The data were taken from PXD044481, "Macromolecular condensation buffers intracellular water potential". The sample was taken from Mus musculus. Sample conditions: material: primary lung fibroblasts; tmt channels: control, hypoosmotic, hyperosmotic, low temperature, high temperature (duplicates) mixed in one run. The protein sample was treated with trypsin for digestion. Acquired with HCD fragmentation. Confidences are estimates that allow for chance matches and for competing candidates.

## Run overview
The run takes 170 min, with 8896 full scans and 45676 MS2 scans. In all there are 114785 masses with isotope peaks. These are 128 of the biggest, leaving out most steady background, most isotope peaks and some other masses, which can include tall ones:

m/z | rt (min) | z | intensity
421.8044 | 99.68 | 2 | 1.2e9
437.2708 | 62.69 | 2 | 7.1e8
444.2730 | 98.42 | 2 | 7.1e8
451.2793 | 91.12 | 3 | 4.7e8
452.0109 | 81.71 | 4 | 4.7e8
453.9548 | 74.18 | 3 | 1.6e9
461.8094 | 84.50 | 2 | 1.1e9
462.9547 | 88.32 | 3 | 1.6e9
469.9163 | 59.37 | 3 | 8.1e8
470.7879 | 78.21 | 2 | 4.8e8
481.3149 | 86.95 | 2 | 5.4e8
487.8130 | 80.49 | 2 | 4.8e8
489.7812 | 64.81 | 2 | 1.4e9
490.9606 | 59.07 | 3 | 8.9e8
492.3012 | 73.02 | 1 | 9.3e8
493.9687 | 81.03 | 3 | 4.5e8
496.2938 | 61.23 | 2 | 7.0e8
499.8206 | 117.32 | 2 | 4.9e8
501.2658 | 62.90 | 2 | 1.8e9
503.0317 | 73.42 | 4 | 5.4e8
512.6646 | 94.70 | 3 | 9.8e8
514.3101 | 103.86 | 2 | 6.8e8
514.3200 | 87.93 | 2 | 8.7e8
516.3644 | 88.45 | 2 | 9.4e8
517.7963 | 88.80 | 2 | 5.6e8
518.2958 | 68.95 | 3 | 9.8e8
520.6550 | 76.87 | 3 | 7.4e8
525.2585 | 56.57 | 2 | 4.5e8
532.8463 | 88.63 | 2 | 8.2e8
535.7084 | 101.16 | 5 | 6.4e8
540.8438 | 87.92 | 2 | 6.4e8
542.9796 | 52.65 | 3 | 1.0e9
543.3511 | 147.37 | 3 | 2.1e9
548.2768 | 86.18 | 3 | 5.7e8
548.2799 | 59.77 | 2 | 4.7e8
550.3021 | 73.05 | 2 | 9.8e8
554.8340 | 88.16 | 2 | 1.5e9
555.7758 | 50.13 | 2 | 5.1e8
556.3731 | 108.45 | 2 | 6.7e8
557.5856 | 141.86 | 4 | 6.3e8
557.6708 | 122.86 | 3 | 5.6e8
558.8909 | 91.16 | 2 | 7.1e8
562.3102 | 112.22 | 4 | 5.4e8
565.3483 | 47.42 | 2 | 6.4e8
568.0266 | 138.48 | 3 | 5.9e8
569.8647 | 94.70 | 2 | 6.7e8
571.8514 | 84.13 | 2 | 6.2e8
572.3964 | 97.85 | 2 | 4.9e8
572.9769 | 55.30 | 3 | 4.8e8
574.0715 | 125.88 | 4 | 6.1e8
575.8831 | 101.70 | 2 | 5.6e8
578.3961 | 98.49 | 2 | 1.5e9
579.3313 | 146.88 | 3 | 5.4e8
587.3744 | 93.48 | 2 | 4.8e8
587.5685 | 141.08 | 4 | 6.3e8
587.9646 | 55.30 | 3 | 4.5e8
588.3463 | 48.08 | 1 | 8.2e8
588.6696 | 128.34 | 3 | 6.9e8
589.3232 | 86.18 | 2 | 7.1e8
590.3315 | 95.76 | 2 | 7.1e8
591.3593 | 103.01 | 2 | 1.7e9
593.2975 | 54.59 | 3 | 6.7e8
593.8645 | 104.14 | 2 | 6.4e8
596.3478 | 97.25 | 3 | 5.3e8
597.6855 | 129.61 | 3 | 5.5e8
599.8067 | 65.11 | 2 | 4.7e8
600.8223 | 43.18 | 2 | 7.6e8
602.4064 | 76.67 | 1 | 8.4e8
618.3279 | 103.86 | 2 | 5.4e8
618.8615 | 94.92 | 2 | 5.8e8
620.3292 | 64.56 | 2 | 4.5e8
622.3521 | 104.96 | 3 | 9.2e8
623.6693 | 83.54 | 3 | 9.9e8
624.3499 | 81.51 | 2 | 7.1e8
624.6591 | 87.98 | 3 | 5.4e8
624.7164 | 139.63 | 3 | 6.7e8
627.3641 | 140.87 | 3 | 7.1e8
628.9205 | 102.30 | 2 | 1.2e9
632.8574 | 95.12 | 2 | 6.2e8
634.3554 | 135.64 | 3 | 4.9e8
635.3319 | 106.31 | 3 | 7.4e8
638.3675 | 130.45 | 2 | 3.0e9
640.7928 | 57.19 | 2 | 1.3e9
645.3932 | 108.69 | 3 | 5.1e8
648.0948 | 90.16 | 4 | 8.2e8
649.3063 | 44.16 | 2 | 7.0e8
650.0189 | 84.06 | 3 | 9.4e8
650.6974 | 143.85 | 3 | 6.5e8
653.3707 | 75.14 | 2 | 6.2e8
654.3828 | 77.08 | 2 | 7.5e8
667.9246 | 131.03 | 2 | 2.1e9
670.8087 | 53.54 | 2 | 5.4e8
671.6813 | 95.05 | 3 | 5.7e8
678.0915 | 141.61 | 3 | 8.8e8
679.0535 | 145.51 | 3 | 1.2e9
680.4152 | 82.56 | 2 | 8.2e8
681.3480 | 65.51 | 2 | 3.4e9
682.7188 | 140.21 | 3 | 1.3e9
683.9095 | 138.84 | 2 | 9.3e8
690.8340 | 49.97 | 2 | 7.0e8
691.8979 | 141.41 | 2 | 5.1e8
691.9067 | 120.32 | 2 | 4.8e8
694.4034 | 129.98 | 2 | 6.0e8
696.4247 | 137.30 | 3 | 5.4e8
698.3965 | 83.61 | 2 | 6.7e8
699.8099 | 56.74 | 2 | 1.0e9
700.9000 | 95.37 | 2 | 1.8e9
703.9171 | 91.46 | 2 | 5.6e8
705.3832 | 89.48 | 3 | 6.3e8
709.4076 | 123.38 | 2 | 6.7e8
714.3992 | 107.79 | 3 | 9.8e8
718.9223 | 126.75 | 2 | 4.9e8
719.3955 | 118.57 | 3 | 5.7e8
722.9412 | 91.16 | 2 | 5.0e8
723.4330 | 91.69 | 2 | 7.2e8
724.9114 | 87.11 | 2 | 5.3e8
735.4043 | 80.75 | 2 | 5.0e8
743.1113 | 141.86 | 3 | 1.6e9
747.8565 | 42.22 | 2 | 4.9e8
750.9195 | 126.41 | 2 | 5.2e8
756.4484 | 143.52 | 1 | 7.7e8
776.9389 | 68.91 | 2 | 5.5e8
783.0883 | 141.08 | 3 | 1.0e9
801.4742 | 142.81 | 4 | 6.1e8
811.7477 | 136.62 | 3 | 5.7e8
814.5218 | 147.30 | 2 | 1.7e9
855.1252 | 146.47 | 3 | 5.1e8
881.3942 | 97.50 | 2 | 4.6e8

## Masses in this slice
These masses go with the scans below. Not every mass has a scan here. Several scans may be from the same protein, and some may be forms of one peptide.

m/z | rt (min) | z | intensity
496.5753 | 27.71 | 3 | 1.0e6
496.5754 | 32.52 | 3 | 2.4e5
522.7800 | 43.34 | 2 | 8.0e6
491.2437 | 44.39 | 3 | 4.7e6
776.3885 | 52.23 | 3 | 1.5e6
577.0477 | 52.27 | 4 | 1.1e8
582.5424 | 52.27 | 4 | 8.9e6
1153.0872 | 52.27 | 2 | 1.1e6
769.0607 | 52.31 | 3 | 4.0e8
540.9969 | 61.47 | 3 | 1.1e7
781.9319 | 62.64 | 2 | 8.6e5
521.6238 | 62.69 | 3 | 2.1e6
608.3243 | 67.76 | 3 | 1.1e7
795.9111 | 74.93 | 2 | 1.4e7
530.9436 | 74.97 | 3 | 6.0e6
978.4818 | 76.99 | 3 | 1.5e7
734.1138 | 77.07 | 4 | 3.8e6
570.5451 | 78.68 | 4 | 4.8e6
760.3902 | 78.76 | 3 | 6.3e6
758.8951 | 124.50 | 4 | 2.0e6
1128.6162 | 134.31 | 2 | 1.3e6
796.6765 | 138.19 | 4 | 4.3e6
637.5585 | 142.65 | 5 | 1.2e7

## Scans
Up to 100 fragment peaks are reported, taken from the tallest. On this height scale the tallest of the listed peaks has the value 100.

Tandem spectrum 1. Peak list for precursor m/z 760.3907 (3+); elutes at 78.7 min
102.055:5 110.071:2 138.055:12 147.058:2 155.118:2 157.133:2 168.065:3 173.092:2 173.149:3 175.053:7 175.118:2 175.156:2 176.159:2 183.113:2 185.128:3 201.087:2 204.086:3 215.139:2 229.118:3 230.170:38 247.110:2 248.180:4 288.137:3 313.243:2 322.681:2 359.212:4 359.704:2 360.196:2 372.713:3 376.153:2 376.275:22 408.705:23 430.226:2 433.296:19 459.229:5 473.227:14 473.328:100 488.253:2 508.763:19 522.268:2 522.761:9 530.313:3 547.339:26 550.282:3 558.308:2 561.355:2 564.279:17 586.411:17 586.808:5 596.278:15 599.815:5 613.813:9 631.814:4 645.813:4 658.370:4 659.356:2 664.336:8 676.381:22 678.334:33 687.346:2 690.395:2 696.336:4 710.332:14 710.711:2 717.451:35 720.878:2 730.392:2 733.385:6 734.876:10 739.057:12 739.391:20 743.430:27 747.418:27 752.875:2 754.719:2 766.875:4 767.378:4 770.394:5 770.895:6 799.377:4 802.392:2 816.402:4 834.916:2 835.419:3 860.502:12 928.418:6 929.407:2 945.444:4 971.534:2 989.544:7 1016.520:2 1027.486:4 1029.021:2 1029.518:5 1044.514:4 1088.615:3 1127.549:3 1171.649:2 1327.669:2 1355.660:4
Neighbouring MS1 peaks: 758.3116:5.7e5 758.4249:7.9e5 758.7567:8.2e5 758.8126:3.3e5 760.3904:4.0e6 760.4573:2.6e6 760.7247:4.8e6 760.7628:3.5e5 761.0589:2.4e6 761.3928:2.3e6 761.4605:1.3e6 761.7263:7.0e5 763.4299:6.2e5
Sequences that fit:
  (tmt)-EERGDEVM(ox)VELAENGK(tmt) - very high, 99%
Source protein: Myosin-10 (Myh10, Q61879)
Annotated peaks: 376.275 = y(1), 433.296 = y(2), 547.339 = y(3), 676.381 = y(4), 747.418 = y(5), 860.502 = y(6), 989.544 = y(7), 1088.615 = y(8), 359.212 = b(1), 488.253 = b(2), 322.681 = b(3)(2+), 816.402 = b(5), 408.705 = b(5)(2+), 945.444 = b(6), 473.227 = b(6)(2+), 1044.514 = b(7), 522.761 = b(7)(2+), 596.278 = b(8)(2+), 645.813 = b(9)(2+), 710.332 = b(10)(2+), 766.875 = b(11)(2+), 802.392 = b(12)(2+), 530.313 = y(3)-17, 658.370 = y(4)-18, 659.356 = y(4)-17, 730.392 = y(5)-17, 971.534 = y(7)-18, 1171.649 = y(9)-64, 799.377 = b(5)-17, 928.418 = b(6)-17, 1027.486 = b(7)-17, 1127.549 = b(8)-64, 1355.660 = b(10)-64, 1016.520 = a(7), 739.057 = prec-64(3+), 754.719 = prec-17(3+), 376.153 = internal EVM(ox), 102.055 = immonium E, 230.170 = whole tag, 739.391 = prec-64(3+) iso1, 767.378 = b(11)(2+) iso1

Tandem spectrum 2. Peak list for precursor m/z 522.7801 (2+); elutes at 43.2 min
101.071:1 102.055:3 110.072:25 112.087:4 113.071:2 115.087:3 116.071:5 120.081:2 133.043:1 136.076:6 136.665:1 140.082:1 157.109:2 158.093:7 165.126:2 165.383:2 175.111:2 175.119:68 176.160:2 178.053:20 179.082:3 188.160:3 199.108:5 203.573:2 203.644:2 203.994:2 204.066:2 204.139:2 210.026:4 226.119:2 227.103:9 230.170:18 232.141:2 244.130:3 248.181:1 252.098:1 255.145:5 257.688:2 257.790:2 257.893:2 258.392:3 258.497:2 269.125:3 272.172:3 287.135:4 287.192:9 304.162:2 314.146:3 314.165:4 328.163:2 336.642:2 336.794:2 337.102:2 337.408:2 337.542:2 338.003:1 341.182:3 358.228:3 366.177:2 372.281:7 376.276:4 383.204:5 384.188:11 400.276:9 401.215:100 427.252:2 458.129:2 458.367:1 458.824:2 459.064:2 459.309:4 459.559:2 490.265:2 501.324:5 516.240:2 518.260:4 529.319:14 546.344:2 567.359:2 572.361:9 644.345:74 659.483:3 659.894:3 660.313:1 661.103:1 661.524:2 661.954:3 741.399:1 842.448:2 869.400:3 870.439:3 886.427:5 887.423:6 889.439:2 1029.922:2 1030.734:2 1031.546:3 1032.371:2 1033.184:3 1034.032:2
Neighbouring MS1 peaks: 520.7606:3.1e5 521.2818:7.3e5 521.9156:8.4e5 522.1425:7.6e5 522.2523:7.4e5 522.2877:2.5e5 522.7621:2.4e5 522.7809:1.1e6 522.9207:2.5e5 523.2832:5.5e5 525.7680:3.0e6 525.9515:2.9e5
Sequences that fit:
  (tmt)-GLEDPER - very high, 99%
Source protein: Myosin-10 (Myh10, Q61879)
Annotated peaks: 175.119 = y(1), 304.162 = y(2), 401.215 = y(3), 516.240 = y(4), 287.192 = b(1), 400.276 = b(2), 529.319 = b(3), 644.345 = b(4), 741.399 = b(5), 870.439 = b(6), 157.109 = y(1)-18, 158.093 = y(1)-17, 287.135 = y(2)-17, 383.204 = y(3)-18, 384.188 = y(3)-17, 372.281 = a(2), 501.324 = a(3), 842.448 = a(6), 199.108 = internal PE-28, 227.103 = internal PE, 102.055 = immonium E, 112.087 = immonium R-17, 230.170 = whole tag

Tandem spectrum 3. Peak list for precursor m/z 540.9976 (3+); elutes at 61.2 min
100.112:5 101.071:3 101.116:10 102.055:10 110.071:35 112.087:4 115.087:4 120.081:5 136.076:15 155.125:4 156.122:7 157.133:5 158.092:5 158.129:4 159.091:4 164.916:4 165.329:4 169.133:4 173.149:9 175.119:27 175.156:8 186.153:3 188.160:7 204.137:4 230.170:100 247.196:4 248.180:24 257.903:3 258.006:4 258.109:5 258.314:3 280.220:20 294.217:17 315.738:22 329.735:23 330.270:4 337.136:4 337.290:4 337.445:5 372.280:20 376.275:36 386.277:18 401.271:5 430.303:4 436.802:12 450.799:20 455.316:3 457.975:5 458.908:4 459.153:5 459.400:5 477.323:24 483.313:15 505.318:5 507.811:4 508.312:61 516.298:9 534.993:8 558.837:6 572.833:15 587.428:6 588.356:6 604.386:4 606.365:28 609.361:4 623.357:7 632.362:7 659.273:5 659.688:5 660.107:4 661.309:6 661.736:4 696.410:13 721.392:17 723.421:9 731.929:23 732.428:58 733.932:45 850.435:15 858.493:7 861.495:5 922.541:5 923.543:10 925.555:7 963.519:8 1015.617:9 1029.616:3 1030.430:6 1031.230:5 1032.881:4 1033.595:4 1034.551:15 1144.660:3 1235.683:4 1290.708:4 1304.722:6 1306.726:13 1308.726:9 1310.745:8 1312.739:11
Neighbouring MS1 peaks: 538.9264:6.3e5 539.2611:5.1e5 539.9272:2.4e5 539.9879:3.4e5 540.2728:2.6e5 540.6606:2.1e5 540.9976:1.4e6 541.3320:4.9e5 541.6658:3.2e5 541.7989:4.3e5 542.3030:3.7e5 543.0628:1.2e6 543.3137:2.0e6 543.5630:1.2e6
Sequences that fit:
  (tmt)-K(tmt)ALEDETK(tmt) - very high, 99%
Source protein: Myosin-10 (Myh10, Q61879)
Annotated peaks: 376.275 = y(1), 477.323 = y(2), 606.365 = y(3), 721.392 = y(4), 850.435 = y(5), 963.519 = y(6), 1034.551 = y(7), 587.428 = b(1), 294.217 = b(1)(2+), 329.735 = b(2)(2+), 386.277 = b(3)(2+), 450.799 = b(4)(2+), 1015.617 = b(5), 508.312 = b(5)(2+), 1144.660 = b(6), 572.833 = b(6)(2+), 623.357 = b(7)(2+), 588.356 = y(3)-18, 534.993 = prec-18(3+), 102.055 = immonium E, 230.170 = whole tag

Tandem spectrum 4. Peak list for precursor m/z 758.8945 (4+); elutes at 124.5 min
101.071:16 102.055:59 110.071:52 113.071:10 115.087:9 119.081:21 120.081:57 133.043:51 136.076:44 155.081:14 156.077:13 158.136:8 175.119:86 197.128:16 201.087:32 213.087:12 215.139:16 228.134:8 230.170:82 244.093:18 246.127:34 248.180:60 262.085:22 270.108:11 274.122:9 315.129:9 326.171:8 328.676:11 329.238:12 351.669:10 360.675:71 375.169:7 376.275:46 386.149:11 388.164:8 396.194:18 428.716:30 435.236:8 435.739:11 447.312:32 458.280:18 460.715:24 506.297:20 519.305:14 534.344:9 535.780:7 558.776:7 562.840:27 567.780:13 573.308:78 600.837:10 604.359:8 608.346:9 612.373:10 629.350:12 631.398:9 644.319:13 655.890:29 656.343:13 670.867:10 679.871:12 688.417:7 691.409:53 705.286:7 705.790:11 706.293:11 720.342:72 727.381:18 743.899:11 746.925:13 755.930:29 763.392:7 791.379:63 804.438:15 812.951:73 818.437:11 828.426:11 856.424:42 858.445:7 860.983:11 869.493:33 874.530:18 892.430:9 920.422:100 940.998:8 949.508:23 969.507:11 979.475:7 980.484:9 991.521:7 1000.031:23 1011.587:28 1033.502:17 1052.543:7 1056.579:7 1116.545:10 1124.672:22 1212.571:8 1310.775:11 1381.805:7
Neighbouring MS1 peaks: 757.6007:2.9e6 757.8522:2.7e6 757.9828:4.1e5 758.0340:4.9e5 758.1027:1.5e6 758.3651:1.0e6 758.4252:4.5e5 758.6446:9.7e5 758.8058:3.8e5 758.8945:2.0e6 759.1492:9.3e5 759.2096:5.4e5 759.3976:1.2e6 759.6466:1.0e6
Sequences that fit:
  (tmt)-VEDM(ox)AELTC(cam)LNEASVLHNLK(tmt)DR as its M+1 isotope - very high, 99%
Source protein: Myosin-10 (Myh10, Q61879)
Annotated peaks: 175.119 = y(1), 874.530 = y(5), 1011.587 = y(6), 506.297 = y(6)(2+), 1124.672 = y(7), 562.840 = y(7)(2+), 612.373 = y(8)(2+), 1310.775 = y(9), 655.890 = y(9)(2+), 1381.805 = y(10), 691.409 = y(10)(2+), 755.930 = y(11)(2+), 812.951 = y(12)(2+), 869.493 = y(13)(2+), 949.508 = y(14)(2+), 1000.031 = y(15)(2+), 1056.579 = y(16)(2+), 329.238 = b(1), 458.280 = b(2), 573.308 = b(3), 720.342 = b(4), 791.379 = b(5), 920.422 = b(6), 1033.502 = b(7), 746.925 = y(11)-18(2+), 804.438 = y(12)-17(2+), 860.983 = y(13)-17(2+), 940.998 = y(14)-17(2+), 991.521 = y(15)-17(2+), 656.343 = b(4)-64, 727.381 = b(5)-64, 856.424 = b(6)-64, 969.507 = b(7)-64, 1116.545 = b(8)-18, 892.430 = a(6), 197.128 = internal LT-18, 201.087 = internal AE, 215.139 = internal LT, 228.134 = internal LN, 244.093 = internal NE, 246.127 = internal C(cam)L-28, 262.085 = internal TC(cam), 274.122 = internal C(cam)L, 315.129 = internal NEA, 375.169 = internal LTC(cam), 388.164 = internal C(cam)LN, 102.055 = immonium E, 110.071 = immonium H, 133.043 = immonium C(cam), 230.170 = whole tag

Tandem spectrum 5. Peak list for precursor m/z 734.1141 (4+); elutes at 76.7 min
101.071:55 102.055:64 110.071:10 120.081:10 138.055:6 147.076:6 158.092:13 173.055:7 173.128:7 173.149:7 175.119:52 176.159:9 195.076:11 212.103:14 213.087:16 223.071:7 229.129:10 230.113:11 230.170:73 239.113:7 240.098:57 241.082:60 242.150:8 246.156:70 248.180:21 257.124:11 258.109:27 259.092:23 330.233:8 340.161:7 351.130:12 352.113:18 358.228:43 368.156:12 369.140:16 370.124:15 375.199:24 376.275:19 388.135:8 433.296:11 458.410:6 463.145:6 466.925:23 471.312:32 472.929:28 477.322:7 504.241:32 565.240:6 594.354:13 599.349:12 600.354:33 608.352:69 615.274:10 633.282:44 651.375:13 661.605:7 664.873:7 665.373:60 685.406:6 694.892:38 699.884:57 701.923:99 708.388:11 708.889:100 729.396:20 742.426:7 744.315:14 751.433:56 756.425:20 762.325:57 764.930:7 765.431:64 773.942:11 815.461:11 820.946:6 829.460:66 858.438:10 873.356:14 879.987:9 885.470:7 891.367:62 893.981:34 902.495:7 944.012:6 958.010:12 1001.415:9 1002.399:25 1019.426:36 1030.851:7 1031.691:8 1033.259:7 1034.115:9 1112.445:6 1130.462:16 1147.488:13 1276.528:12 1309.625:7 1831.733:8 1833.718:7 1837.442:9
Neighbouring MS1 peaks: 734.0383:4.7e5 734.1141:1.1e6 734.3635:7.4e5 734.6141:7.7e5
Sequences that fit:
  (tmt)-QLEEEK(tmt)NSLQEQQEEEEEAR - very high, 99%
Source protein: Myosin-10 (Myh10, Q61879)
Annotated peaks: 175.119 = y(1), 246.156 = y(2), 375.199 = y(3), 504.241 = y(4), 633.282 = y(5), 762.325 = y(6), 891.367 = y(7), 1019.426 = y(8), 1147.488 = y(9), 1276.528 = y(10), 358.228 = b(1), 471.312 = b(2), 600.354 = b(3), 729.396 = b(4), 858.438 = b(5), 608.352 = b(6)(2+), 665.373 = b(7)(2+), 708.889 = b(8)(2+), 765.431 = b(9)(2+), 829.460 = b(10)(2+), 893.981 = b(11)(2+), 958.010 = b(12)(2+), 158.092 = y(1)-17, 229.129 = y(2)-17, 615.274 = y(5)-18, 744.315 = y(6)-18, 873.356 = y(7)-18, 1001.415 = y(8)-18, 1002.399 = y(8)-17, 1130.462 = y(9)-17, 565.240 = y(9)-18(2+), 599.349 = b(6)-18(2+), 699.884 = b(8)-18(2+), 756.425 = b(9)-18(2+), 820.946 = b(10)-17(2+), 885.470 = b(11)-17(2+), 330.233 = a(1), 230.113 = internal QE-28, 240.098 = internal QE-18, 241.082 = internal EE-18, 242.150 = internal LQ, 257.124 = internal QQ, 258.109 = internal QE, 259.092 = internal EE, 370.124 = internal EEE-18, 388.135 = internal EEE, 101.071 = immonium Q, 102.055 = immonium E, 230.170 = whole tag

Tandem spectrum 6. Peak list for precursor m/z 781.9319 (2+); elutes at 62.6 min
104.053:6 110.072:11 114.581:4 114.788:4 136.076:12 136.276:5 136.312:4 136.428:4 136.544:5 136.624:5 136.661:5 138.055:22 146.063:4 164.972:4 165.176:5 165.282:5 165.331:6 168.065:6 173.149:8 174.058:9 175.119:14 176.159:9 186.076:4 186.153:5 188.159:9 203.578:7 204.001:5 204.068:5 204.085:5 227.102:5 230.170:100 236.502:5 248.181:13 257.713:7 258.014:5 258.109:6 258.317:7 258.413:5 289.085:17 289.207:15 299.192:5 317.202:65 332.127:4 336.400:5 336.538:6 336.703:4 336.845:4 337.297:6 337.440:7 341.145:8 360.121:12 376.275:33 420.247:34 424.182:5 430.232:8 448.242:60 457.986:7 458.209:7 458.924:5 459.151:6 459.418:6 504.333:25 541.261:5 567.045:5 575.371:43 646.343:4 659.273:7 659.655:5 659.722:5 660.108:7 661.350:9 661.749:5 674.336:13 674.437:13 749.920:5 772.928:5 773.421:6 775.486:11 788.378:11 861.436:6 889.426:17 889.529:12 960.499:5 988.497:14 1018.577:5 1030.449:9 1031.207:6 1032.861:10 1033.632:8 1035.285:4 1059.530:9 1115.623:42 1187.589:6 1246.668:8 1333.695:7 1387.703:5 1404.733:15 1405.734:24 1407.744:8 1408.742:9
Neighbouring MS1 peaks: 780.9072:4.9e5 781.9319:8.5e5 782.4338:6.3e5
Sequences that fit:
  (tmt)-SMPENTVAQK(tmt) - very high, 99%
Source protein: Myosin-10 (Myh10, Q61879)
Annotated peaks: 376.275 = y(1), 504.333 = y(2), 575.371 = y(3), 674.437 = y(4), 775.486 = y(5), 889.529 = y(6), 1018.577 = y(7), 1115.623 = y(8), 1246.668 = y(9), 317.202 = b(1), 448.242 = b(2), 674.336 = b(4), 788.378 = b(5), 889.426 = b(6), 988.497 = b(7), 1059.530 = b(8), 1187.589 = b(9), 430.232 = b(2)-18, 289.207 = a(1), 420.247 = a(2), 646.343 = a(4), 861.436 = a(6), 960.499 = a(7), 772.928 = prec-18(2+), 773.421 = prec-17(2+), 227.102 = internal PE, 341.145 = internal PEN, 541.261 = internal PENTV, 104.053 = immonium M, 230.170 = whole tag

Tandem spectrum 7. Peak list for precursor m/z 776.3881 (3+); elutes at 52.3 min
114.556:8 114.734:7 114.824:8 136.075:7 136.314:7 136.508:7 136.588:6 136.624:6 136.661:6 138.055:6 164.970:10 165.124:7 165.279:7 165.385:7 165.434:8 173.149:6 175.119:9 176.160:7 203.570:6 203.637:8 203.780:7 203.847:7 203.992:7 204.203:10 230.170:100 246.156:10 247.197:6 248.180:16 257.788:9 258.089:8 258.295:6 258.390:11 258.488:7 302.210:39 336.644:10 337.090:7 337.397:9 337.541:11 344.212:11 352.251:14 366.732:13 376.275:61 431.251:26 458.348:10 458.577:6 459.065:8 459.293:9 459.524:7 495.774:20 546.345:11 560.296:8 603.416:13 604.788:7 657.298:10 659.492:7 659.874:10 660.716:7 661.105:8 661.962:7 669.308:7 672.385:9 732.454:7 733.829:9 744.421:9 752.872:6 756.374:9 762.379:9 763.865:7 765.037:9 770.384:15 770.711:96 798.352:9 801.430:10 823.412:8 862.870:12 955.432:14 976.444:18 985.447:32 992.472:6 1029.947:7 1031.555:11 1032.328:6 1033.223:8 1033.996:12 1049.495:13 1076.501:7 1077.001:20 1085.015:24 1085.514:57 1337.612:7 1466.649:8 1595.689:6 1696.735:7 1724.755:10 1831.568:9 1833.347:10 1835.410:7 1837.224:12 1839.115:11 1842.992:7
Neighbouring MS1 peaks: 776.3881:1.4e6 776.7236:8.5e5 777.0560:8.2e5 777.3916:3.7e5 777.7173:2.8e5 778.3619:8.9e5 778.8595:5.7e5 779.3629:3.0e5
Sequences that fit:
  (tmt)-NSLQEQQEEEEEARK(tmt) plus a sodium ion in place of a proton (+21.982 Da), site not determined - high, 90%
Source protein: Myosin-10 (Myh10, Q61879)
Annotated peaks: 376.275 = y(1), 603.416 = y(3), 302.210 = y(3)(2+), 732.454 = y(4), 366.732 = y(4)(2+), 495.774 = y(6)(2+), 560.296 = y(7)(2+), 763.865 = y(10)(2+), 992.472 = y(14)(2+), 344.212 = b(1), 672.385 = b(4), 801.430 = b(5), 1337.612 = b(9), 1466.649 = b(10), 1595.689 = b(11), 1724.755 = b(12), 976.444 = b(14)(2+), 1696.735 = a(12), 770.384 = prec-18(3+), 770.711 = prec-17(3+), 230.170 = whole tag

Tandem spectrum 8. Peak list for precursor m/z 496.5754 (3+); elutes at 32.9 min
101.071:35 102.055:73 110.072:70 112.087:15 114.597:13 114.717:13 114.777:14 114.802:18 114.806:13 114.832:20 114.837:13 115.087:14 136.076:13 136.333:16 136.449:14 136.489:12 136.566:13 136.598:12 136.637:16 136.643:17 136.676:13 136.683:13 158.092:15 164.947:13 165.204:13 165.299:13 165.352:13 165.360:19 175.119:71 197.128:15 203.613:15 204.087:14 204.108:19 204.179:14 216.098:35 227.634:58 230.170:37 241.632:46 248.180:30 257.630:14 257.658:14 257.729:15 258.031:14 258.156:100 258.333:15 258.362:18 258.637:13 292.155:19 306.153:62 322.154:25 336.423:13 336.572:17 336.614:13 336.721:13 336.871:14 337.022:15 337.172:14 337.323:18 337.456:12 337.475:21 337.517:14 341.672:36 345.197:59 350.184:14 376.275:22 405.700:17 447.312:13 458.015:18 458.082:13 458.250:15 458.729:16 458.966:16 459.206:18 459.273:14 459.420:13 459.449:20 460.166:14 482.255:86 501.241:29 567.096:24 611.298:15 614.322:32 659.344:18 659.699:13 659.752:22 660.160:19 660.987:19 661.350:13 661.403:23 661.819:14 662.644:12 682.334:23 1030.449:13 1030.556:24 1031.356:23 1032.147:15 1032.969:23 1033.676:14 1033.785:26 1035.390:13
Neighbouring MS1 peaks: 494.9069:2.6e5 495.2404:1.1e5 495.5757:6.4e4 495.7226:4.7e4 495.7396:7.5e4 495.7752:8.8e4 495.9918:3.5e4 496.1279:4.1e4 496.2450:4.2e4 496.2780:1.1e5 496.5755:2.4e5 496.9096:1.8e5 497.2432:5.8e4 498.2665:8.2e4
Sequences that fit:
  (tmt)-N(deam)HEAQIQDM(ox)R - very high, 99%
Source protein: Myosin-10 (Myh10, Q61879)
Annotated peaks: 175.119 = y(1), 322.154 = y(2), 345.197 = b(1), 482.255 = b(2), 241.632 = b(2)(2+), 611.298 = b(3), 306.153 = b(3)(2+), 682.334 = b(4), 341.672 = b(4)(2+), 405.700 = b(5)(2+), 158.092 = y(1)-17, 258.156 = y(2)-64, 501.241 = y(4)-64, 614.322 = y(5)-64, 101.071 = immonium Q, 102.055 = immonium E, 110.072 = immonium H, 112.087 = immonium R-17, 230.170 = whole tag

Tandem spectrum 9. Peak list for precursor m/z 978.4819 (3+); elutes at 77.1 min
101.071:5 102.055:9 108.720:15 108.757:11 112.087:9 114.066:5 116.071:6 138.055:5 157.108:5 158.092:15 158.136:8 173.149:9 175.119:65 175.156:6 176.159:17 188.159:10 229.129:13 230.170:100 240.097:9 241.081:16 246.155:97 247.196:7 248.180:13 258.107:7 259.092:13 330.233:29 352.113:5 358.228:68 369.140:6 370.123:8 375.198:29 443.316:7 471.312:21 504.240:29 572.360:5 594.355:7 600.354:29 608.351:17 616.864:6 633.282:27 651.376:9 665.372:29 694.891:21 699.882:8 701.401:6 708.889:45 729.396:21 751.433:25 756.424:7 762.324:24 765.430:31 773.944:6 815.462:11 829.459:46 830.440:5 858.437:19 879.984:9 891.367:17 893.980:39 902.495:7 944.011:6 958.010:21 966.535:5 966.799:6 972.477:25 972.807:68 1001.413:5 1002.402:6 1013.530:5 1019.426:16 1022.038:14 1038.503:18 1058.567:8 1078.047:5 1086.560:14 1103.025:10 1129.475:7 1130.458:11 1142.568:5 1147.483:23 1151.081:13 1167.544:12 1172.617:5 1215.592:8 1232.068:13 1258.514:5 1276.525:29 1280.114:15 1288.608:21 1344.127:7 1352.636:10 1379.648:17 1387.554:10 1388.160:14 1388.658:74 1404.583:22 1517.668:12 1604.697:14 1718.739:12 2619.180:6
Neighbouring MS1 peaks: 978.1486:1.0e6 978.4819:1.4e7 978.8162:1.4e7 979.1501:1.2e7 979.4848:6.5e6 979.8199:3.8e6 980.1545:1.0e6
Same neutral mass as scan 5, in a different charge state and at about the same time. Shared peaks include scan 5's y(3), y(4), y(5), y(6), y(7), y(8), y(9) and y(10).
Sequences that fit:
  (tmt)-QLEEEK(tmt)NSLQEQQEEEEEAR - very high, 99%
Source protein: Myosin-10 (Myh10, Q61879)
Annotated peaks: 175.119 = y(1), 246.155 = y(2), 375.198 = y(3), 504.240 = y(4), 633.282 = y(5), 762.324 = y(6), 891.367 = y(7), 1019.426 = y(8), 1147.483 = y(9), 1276.525 = y(10), 1404.583 = y(11), 1517.668 = y(12), 1604.697 = y(13), 1718.739 = y(14), 1038.503 = y(15)(2+), 1103.025 = y(16)(2+), 1167.544 = y(17)(2+), 1232.068 = y(18)(2+), 1288.608 = y(19)(2+), 358.228 = b(1), 471.312 = b(2), 600.354 = b(3), 729.396 = b(4), 858.437 = b(5), 608.351 = b(6)(2+), 665.372 = b(7)(2+), 708.889 = b(8)(2+), 765.430 = b(9)(2+), 829.459 = b(10)(2+), 893.980 = b(11)(2+), 958.010 = b(12)(2+), 1022.038 = b(13)(2+), 1086.560 = b(14)(2+), 1151.081 = b(15)(2+), 1215.592 = b(16)(2+), 1280.114 = b(17)(2+), 157.108 = y(1)-18, 158.092 = y(1)-17, 229.129 = y(2)-17, 1001.413 = y(8)-18, 1002.402 = y(8)-17, 1129.475 = y(9)-18, 1130.458 = y(9)-17, 1258.514 = y(10)-18, 1387.554 = y(11)-17, 699.882 = b(8)-18(2+), 756.424 = b(9)-18(2+), 1013.530 = b(13)-17(2+), 1078.047 = b(14)-17(2+), 1142.568 = b(15)-17(2+), 330.233 = a(1), 443.316 = a(2), 572.360 = a(3), 701.401 = a(4), 830.440 = a(5), 972.477 = prec-18(3+), 972.807 = prec-17(3+), 240.097 = internal QE-18, 241.081 = internal EE-18, 258.107 = internal QE, 259.092 = internal EE, 101.071 = immonium Q, 102.055 = immonium E, 112.087 = immonium R-17, 230.170 = whole tag

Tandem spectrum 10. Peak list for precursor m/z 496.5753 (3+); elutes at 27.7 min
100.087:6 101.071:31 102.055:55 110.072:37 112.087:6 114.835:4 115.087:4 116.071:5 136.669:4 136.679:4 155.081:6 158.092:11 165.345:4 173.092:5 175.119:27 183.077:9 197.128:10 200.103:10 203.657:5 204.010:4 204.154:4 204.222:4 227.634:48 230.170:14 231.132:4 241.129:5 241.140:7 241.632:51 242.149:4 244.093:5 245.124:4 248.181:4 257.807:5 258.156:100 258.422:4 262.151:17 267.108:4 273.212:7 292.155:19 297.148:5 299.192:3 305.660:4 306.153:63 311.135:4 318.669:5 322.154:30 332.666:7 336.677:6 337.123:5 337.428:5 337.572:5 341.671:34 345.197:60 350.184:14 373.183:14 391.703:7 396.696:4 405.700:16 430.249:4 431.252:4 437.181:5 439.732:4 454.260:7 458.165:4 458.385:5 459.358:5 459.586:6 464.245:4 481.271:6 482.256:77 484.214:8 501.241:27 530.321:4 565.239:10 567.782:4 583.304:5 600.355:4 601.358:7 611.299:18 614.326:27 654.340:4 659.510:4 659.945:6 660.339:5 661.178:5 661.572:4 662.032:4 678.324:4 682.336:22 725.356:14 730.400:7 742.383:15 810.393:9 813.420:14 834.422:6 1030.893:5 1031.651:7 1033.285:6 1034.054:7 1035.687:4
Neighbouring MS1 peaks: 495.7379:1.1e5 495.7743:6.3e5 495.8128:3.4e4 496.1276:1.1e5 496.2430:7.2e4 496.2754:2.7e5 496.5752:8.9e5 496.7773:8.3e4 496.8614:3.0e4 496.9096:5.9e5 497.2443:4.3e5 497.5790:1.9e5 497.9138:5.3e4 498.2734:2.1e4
The same precursor as scan 8, but 5 min earlier. Recurring here: that scan's b(2)(2+), b(3), b(3)(2+), b(4), b(4)(2+), b(5)(2+), y(1) and y(2).
Sequences that fit:
  (tmt)-N(deam)HEAQIQDM(ox)R - very high, 99%
Source protein: Myosin-10 (Myh10, Q61879)
Annotated peaks: 175.119 = y(1), 322.154 = y(2), 437.181 = y(3), 565.239 = y(4), 678.324 = y(5), 345.197 = b(1), 482.256 = b(2), 241.632 = b(2)(2+), 611.299 = b(3), 306.153 = b(3)(2+), 682.336 = b(4), 341.671 = b(4)(2+), 810.393 = b(5), 405.700 = b(5)(2+), 158.092 = y(1)-17, 258.156 = y(2)-64, 373.183 = y(3)-64, 501.241 = y(4)-64, 614.326 = y(5)-64, 742.383 = y(6)-64, 813.420 = y(7)-64, 464.245 = b(2)-18, 297.148 = b(3)-18(2+), 332.666 = b(4)-18(2+), 396.696 = b(5)-18(2+), 454.260 = a(2), 583.304 = a(3), 654.340 = a(4), 200.103 = internal AQ, 242.149 = internal QI, 244.093 = internal QD, 267.108 = internal HE, 101.071 = immonium Q, 102.055 = immonium E, 110.072 = immonium H, 112.087 = immonium R-17, 230.170 = whole tag

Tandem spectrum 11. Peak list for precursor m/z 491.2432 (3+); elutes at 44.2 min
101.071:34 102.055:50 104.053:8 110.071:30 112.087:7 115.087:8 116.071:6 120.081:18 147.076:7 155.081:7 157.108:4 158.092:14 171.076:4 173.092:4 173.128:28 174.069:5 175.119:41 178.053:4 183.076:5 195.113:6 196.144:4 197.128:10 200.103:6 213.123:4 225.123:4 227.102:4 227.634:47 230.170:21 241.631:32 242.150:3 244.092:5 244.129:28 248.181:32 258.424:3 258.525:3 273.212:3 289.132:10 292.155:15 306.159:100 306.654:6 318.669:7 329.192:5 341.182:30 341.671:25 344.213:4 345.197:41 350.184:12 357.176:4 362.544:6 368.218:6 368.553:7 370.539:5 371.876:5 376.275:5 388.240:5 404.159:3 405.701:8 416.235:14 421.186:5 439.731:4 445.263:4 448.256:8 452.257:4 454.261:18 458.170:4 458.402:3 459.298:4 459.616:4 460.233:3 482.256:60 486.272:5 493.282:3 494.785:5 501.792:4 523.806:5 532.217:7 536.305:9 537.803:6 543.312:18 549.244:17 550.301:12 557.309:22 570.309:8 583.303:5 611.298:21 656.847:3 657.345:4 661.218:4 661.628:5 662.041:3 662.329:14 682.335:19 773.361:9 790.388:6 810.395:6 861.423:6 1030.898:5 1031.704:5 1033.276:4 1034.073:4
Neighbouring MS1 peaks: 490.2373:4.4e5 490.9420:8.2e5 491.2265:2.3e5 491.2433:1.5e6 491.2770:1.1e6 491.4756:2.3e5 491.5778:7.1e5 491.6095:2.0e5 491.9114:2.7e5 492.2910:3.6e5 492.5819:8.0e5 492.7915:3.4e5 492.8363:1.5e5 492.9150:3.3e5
Compared with scan 10, the neutral mass is about 16.00 Da lighter. Shared peaks include scan 10's b(2), b(2)(2+), b(3), b(4), b(4)(2+), b(5), b(5)(2+) and y(1). Moved by the same mass: scan 10's y(2) to 306.159, y(3) to 421.186, y(4) to 549.244, y(5) to 662.329.
Sequences that fit:
  (tmt)-N(deam)HEAQIQDMR - very high, 99%
Source protein: Myosin-10 (Myh10, Q61879)
Annotated peaks: 175.119 = y(1), 306.159 = y(2), 421.186 = y(3), 549.244 = y(4), 662.329 = y(5), 790.388 = y(6), 861.423 = y(7), 345.197 = b(1), 482.256 = b(2), 241.631 = b(2)(2+), 611.298 = b(3), 682.335 = b(4), 341.671 = b(4)(2+), 810.395 = b(5), 405.701 = b(5)(2+), 157.108 = y(1)-18, 158.092 = y(1)-17, 289.132 = y(2)-17, 404.159 = y(3)-17, 532.217 = y(4)-17, 773.361 = y(6)-17, 454.261 = a(2), 583.303 = a(3), 200.103 = internal AQ, 242.150 = internal QI, 244.092 = internal QD, 357.176 = internal IQD, 101.071 = immonium Q, 102.055 = immonium E, 104.053 = immonium M, 110.071 = immonium H, 112.087 = immonium R-17, 230.170 = whole tag

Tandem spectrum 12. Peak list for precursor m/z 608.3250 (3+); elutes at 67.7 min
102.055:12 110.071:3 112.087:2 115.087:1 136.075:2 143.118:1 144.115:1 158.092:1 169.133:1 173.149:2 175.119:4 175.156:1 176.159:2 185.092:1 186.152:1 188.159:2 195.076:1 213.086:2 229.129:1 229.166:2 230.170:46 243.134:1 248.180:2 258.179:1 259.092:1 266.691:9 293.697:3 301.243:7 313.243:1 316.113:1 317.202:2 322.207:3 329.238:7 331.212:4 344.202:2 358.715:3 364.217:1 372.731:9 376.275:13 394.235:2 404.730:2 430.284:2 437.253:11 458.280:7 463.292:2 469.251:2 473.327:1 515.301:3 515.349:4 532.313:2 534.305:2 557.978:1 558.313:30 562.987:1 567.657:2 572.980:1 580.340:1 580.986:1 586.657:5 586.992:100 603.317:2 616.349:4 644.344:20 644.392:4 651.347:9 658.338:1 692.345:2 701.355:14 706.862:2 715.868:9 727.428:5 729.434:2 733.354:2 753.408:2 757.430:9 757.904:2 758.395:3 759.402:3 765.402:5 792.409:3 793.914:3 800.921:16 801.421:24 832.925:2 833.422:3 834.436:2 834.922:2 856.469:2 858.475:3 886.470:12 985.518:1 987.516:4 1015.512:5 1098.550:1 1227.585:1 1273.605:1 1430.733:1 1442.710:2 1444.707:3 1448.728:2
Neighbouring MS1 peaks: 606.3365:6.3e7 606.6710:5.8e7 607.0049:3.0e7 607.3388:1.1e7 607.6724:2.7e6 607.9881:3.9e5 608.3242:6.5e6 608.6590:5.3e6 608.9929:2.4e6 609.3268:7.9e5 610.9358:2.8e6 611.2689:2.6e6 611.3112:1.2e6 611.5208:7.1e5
Sequences that fit:
  (tmt)-VEGELEEM(ox)ERK(tmt) - very high, 99%
Source protein: Myosin-10 (Myh10, Q61879)
Annotated peaks: 376.275 = y(1), 266.691 = y(2)(2+), 331.212 = y(3)(2+), 404.730 = y(4)(2+), 469.251 = y(5)(2+), 329.238 = b(1), 458.280 = b(2), 515.301 = b(3), 644.344 = b(4), 757.430 = b(5), 886.470 = b(6), 1015.512 = b(7), 515.349 = y(2)-17, 258.179 = y(2)-17(2+), 644.392 = y(3)-17, 322.207 = y(3)-18(2+), 372.731 = y(4)-64(2+), 437.253 = y(5)-64(2+), 1430.733 = y(10)-64, 1098.550 = b(8)-64, 1227.585 = b(9)-64, 301.243 = a(1), 430.284 = a(2), 616.349 = a(4), 729.434 = a(5), 858.475 = a(6), 987.516 = a(7), 586.992 = prec-64(3+), 316.113 = internal EGE, 102.055 = immonium E, 112.087 = immonium R-17, 230.170 = whole tag

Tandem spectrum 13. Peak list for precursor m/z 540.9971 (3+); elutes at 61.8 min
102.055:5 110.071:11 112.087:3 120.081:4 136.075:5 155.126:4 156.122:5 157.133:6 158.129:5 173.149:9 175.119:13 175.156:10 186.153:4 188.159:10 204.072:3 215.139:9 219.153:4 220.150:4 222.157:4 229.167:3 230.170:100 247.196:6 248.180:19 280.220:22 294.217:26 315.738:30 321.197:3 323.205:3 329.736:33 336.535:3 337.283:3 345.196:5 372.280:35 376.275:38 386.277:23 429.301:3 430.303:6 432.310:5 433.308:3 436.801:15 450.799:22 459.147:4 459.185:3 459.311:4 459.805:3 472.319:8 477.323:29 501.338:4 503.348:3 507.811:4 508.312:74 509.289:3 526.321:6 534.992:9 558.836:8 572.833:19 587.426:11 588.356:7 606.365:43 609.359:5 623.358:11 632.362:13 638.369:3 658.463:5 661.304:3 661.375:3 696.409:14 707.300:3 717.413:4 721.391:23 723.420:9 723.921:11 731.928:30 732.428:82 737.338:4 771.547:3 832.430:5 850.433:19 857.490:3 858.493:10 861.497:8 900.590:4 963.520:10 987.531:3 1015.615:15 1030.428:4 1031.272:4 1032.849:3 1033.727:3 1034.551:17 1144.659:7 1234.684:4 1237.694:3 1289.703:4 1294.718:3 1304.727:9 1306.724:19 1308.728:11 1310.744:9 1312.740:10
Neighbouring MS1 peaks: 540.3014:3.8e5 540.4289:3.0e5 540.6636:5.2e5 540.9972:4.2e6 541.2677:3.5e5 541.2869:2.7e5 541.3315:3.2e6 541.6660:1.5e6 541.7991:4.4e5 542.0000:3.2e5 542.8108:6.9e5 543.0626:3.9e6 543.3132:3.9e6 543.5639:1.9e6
The same precursor as scan 3. Shared peaks include scan 3's b(7)(2+), y(1), y(2), y(3), y(4), y(5), y(6) and y(7).
Sequences that fit:
  (tmt)-K(tmt)ALEDETK(tmt) - very high, 99%
Source protein: Myosin-10 (Myh10, Q61879)
Annotated peaks: 376.275 = y(1), 477.323 = y(2), 606.365 = y(3), 721.391 = y(4), 850.433 = y(5), 963.520 = y(6), 1034.551 = y(7), 587.426 = b(1), 294.217 = b(1)(2+), 658.463 = b(2), 329.736 = b(2)(2+), 771.547 = b(3), 386.277 = b(3)(2+), 900.590 = b(4), 450.799 = b(4)(2+), 1015.615 = b(5), 508.312 = b(5)(2+), 1144.659 = b(6), 572.833 = b(6)(2+), 623.358 = b(7)(2+), 459.311 = y(2)-18, 588.356 = y(3)-18, 832.430 = y(5)-18, 534.992 = prec-18(3+), 102.055 = immonium E, 230.170 = whole tag

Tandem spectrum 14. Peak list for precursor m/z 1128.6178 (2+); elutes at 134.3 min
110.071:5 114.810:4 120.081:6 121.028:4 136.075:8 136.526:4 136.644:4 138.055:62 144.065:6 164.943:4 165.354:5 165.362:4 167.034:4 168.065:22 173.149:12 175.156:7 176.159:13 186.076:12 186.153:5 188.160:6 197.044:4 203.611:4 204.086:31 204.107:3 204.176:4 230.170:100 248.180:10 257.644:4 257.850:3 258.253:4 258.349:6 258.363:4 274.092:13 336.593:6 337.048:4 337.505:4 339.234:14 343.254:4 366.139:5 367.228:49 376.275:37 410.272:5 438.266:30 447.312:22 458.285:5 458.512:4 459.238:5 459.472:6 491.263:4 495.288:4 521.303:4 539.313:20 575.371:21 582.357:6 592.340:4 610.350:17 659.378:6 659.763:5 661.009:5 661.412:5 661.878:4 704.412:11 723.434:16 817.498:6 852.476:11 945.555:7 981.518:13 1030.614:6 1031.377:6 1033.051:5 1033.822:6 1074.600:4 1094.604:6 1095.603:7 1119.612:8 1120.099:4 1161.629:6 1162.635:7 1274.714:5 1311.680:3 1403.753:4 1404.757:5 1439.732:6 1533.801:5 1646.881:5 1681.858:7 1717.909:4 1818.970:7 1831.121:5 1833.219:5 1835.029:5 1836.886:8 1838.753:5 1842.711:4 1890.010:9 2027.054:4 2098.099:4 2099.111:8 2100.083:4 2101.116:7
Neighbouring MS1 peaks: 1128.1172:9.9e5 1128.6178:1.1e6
Sequences that fit:
  (tmt)-HATALEELSEQLEQAK(tmt) as its M+1 isotope - very high, 99%
Source protein: Myosin-10 (Myh10, Q61879)
Annotated peaks: 376.275 = y(1), 447.312 = y(2), 575.371 = y(3), 704.412 = y(4), 817.498 = y(5), 945.555 = y(6), 1074.600 = y(7), 1161.629 = y(8), 1274.714 = y(9), 1403.753 = y(10), 367.228 = b(1), 438.266 = b(2), 539.313 = b(3), 610.350 = b(4), 723.434 = b(5), 852.476 = b(6), 981.518 = b(7), 1094.604 = b(8), 521.303 = b(3)-18, 592.340 = b(4)-18, 1533.801 = b(12)-18, 339.234 = a(1), 410.272 = a(2), 582.357 = a(4), 1119.612 = prec-17(2+), 110.071 = immonium H, 230.170 = whole tag, 1095.603 = b(8) iso1, 1162.635 = y(8) iso1, 1404.757 = y(10) iso1

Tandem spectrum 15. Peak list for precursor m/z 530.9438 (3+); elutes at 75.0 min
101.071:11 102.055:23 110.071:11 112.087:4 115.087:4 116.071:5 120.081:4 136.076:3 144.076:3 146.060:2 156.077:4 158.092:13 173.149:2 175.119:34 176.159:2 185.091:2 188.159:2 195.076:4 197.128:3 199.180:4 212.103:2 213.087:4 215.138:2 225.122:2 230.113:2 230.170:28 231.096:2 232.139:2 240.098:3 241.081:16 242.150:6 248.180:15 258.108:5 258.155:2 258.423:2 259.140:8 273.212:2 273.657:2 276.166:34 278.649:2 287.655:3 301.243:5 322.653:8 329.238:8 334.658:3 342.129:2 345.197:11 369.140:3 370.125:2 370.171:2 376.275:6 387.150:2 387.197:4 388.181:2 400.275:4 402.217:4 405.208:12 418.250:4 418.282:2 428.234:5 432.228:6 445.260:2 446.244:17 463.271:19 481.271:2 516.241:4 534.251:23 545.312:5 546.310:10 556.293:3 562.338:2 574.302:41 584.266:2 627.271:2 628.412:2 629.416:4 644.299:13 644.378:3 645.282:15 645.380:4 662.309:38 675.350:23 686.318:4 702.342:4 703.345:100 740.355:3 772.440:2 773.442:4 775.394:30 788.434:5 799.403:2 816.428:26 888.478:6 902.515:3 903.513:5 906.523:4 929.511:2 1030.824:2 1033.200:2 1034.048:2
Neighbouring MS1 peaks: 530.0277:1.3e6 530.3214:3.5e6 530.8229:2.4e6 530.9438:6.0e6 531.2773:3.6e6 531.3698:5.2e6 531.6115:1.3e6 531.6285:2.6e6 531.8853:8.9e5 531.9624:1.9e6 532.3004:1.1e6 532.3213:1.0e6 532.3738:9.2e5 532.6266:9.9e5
Sequences that fit:
  (tmt)-DTQELLQEETR - very high, 99%
Source protein: Myosin-10 (Myh10, Q61879) (or a close relative)
Annotated peaks: 175.119 = y(1), 276.166 = y(2), 405.208 = y(3), 534.251 = y(4), 662.309 = y(5), 775.394 = y(6), 888.478 = y(7), 345.197 = b(1), 446.244 = b(2), 574.302 = b(3), 703.345 = b(4), 816.428 = b(5), 929.511 = b(6), 158.092 = y(1)-17, 258.155 = y(2)-18, 259.140 = y(2)-17, 387.197 = y(3)-18, 388.181 = y(3)-17, 516.241 = y(4)-18, 644.299 = y(5)-18, 645.282 = y(5)-17, 322.653 = y(5)-18(2+), 428.234 = b(2)-18, 556.293 = b(3)-18, 686.318 = b(4)-17, 799.403 = b(5)-17, 418.250 = a(2), 546.310 = a(3), 675.350 = a(4), 788.434 = a(5), 212.103 = internal TQ-18, 213.087 = internal ET-18, 230.113 = internal TQ, 231.096 = internal ET, 240.098 = internal QE-18, 242.150 = internal LQ, 258.108 = internal QE, 369.140 = internal QEE-18, 387.150 = internal QEE, 101.071 = immonium Q, 102.055 = immonium E, 112.087 = immonium R-17, 230.170 = whole tag

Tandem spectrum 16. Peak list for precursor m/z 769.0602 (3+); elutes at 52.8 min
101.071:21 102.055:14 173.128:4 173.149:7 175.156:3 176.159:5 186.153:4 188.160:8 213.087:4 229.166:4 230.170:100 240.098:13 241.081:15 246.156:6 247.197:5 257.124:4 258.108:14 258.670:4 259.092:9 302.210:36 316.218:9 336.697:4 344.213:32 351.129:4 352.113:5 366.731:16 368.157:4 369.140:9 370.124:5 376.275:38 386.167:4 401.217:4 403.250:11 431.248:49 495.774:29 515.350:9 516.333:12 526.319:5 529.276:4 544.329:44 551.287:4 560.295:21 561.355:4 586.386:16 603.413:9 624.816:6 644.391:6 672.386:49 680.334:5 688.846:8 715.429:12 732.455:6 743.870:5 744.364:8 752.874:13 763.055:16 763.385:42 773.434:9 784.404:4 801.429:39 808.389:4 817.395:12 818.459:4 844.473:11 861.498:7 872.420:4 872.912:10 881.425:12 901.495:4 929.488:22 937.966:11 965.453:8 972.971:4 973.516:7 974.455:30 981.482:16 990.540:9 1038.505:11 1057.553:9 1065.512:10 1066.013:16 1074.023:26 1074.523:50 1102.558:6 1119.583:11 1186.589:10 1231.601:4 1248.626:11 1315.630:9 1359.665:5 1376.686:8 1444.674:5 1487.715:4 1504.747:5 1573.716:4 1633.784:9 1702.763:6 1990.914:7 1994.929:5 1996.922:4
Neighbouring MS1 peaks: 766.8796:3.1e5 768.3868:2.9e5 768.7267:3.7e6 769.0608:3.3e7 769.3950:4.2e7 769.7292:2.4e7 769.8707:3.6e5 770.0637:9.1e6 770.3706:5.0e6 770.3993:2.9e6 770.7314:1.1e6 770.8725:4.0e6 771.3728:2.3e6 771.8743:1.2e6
Against scan 7, the neutral mass is about 21.98 Da lighter. Shared peaks include scan 7's b(5), y(1), y(3), y(3)(2+), y(4), y(4)(2+), y(6)(2+) and y(7)(2+). Shifted by that mass, divided by the ion's charge: scan 7's b(9) to 1315.630, b(10) to 1444.674, b(11) to 1573.716, b(12) to 1702.763, b(14)(2+) to 965.453.
Sequences that fit:
  (tmt)-NSLQEQQEEEEEARK(tmt) - very high, 99%
Source protein: Myosin-10 (Myh10, Q61879)
Annotated peaks: 376.275 = y(1), 603.413 = y(3), 302.210 = y(3)(2+), 732.455 = y(4), 366.731 = y(4)(2+), 861.498 = y(5), 990.540 = y(6), 495.774 = y(6)(2+), 1119.583 = y(7), 560.295 = y(7)(2+), 1248.626 = y(8), 624.816 = y(8)(2+), 1376.686 = y(9), 688.846 = y(9)(2+), 1504.747 = y(10), 752.874 = y(10)(2+), 1633.784 = y(11), 817.395 = y(11)(2+), 881.425 = y(12)(2+), 937.966 = y(13)(2+), 981.482 = y(14)(2+), 344.213 = b(1), 431.248 = b(2), 544.329 = b(3), 672.386 = b(4), 801.429 = b(5), 929.488 = b(6), 1057.553 = b(7), 1186.589 = b(8), 1315.630 = b(9), 1444.674 = b(10), 1573.716 = b(11), 1702.763 = b(12), 965.453 = b(14)(2+), 515.350 = y(2)-17, 586.386 = y(3)-17, 715.429 = y(4)-17, 844.473 = y(5)-17, 973.516 = y(6)-17, 1102.558 = y(7)-17, 551.287 = y(7)-18(2+), 1231.601 = y(8)-17, 1359.665 = y(9)-17, 680.334 = y(9)-17(2+), 1487.715 = y(10)-17, 743.870 = y(10)-18(2+), 744.364 = y(10)-17(2+), 808.389 = y(11)-18(2+), 872.420 = y(12)-18(2+), 872.912 = y(12)-17(2+), 972.971 = y(14)-17(2+), 526.319 = b(3)-18, 784.404 = b(5)-17, 316.218 = a(1), 403.250 = a(2), 516.333 = a(3), 644.391 = a(4), 773.434 = a(5), 901.495 = a(6), 763.055 = prec-18(3+), 763.385 = prec-17(3+), 240.098 = internal QE-18, 241.081 = internal EE-18, 257.124 = internal QQ, 258.108 = internal QE, 259.092 = internal EE, 368.157 = internal QEQ-18, 386.167 = internal QEQ, 101.071 = immonium Q, 102.055 = immonium E, 230.170 = whole tag

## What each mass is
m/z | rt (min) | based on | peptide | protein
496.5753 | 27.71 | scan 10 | (tmt)-N(deam)HEAQIQDM(ox)R | Myh10
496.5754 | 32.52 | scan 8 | (tmt)-N(deam)HEAQIQDM(ox)R | Myh10
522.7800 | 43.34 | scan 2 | (tmt)-GLEDPER | Myh10
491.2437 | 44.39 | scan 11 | (tmt)-N(deam)HEAQIQDMR | Myh10
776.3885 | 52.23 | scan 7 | (tmt)-NSLQEQQEEEEEARK(tmt) and a sodium ion in place of a proton (+21.982 Da), position not fixed by the fragments | Myh10
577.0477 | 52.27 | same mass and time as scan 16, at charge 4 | (tmt)-NSLQEQQEEEEEARK(tmt) | Myh10
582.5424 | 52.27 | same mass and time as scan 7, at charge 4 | (tmt)-NSLQEQQEEEEEARK(tmt), carrying a sodium ion in place of a proton (+21.982 Da) at an undetermined site | Myh10
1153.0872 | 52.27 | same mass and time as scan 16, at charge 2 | (tmt)-NSLQEQQEEEEEARK(tmt) | Myh10
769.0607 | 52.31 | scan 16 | (tmt)-NSLQEQQEEEEEARK(tmt) | Myh10
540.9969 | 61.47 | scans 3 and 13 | (tmt)-K(tmt)ALEDETK(tmt) | Myh10
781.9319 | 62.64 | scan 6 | (tmt)-SMPENTVAQK(tmt) | Myh10
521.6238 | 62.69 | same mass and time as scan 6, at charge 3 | (tmt)-SMPENTVAQK(tmt) | Myh10
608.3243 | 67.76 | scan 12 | (tmt)-VEGELEEM(ox)ERK(tmt) | Myh10
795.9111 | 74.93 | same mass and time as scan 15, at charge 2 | (tmt)-DTQELLQEETR | Myh10 (or a close relative)
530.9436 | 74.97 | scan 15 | (tmt)-DTQELLQEETR | Myh10 (or a close relative)
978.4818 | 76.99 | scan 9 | (tmt)-QLEEEK(tmt)NSLQEQQEEEEEAR | Myh10
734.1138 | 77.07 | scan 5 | (tmt)-QLEEEK(tmt)NSLQEQQEEEEEAR | Myh10
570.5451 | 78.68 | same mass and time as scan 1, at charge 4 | (tmt)-EERGDEVM(ox)VELAENGK(tmt) | Myh10
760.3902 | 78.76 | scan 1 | (tmt)-EERGDEVM(ox)VELAENGK(tmt) | Myh10
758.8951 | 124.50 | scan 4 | (tmt)-VEDM(ox)AELTC(cam)LNEASVLHNLK(tmt)DR as its M+1 isotope | Myh10
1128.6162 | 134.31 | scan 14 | (tmt)-HATALEELSEQLEQAK(tmt) as its M+1 isotope | Myh10
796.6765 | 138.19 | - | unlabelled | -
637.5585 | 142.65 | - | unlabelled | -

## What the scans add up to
- Scans 1, 2, 3, 4, 5, 6, 7, 8, 9, 10, 11, 12, 13, 14, 15 and 16: 11 peptides of Myosin-10 (Myh10, Q61879). These scans cover residues 6-12, 52-67, 87-108, 371-380, 871-881, 1181-1198, 1201-1216, 1319-1329 and 1340-1360 of its 1976 residues. 1 of the peptides could also come from a close relative.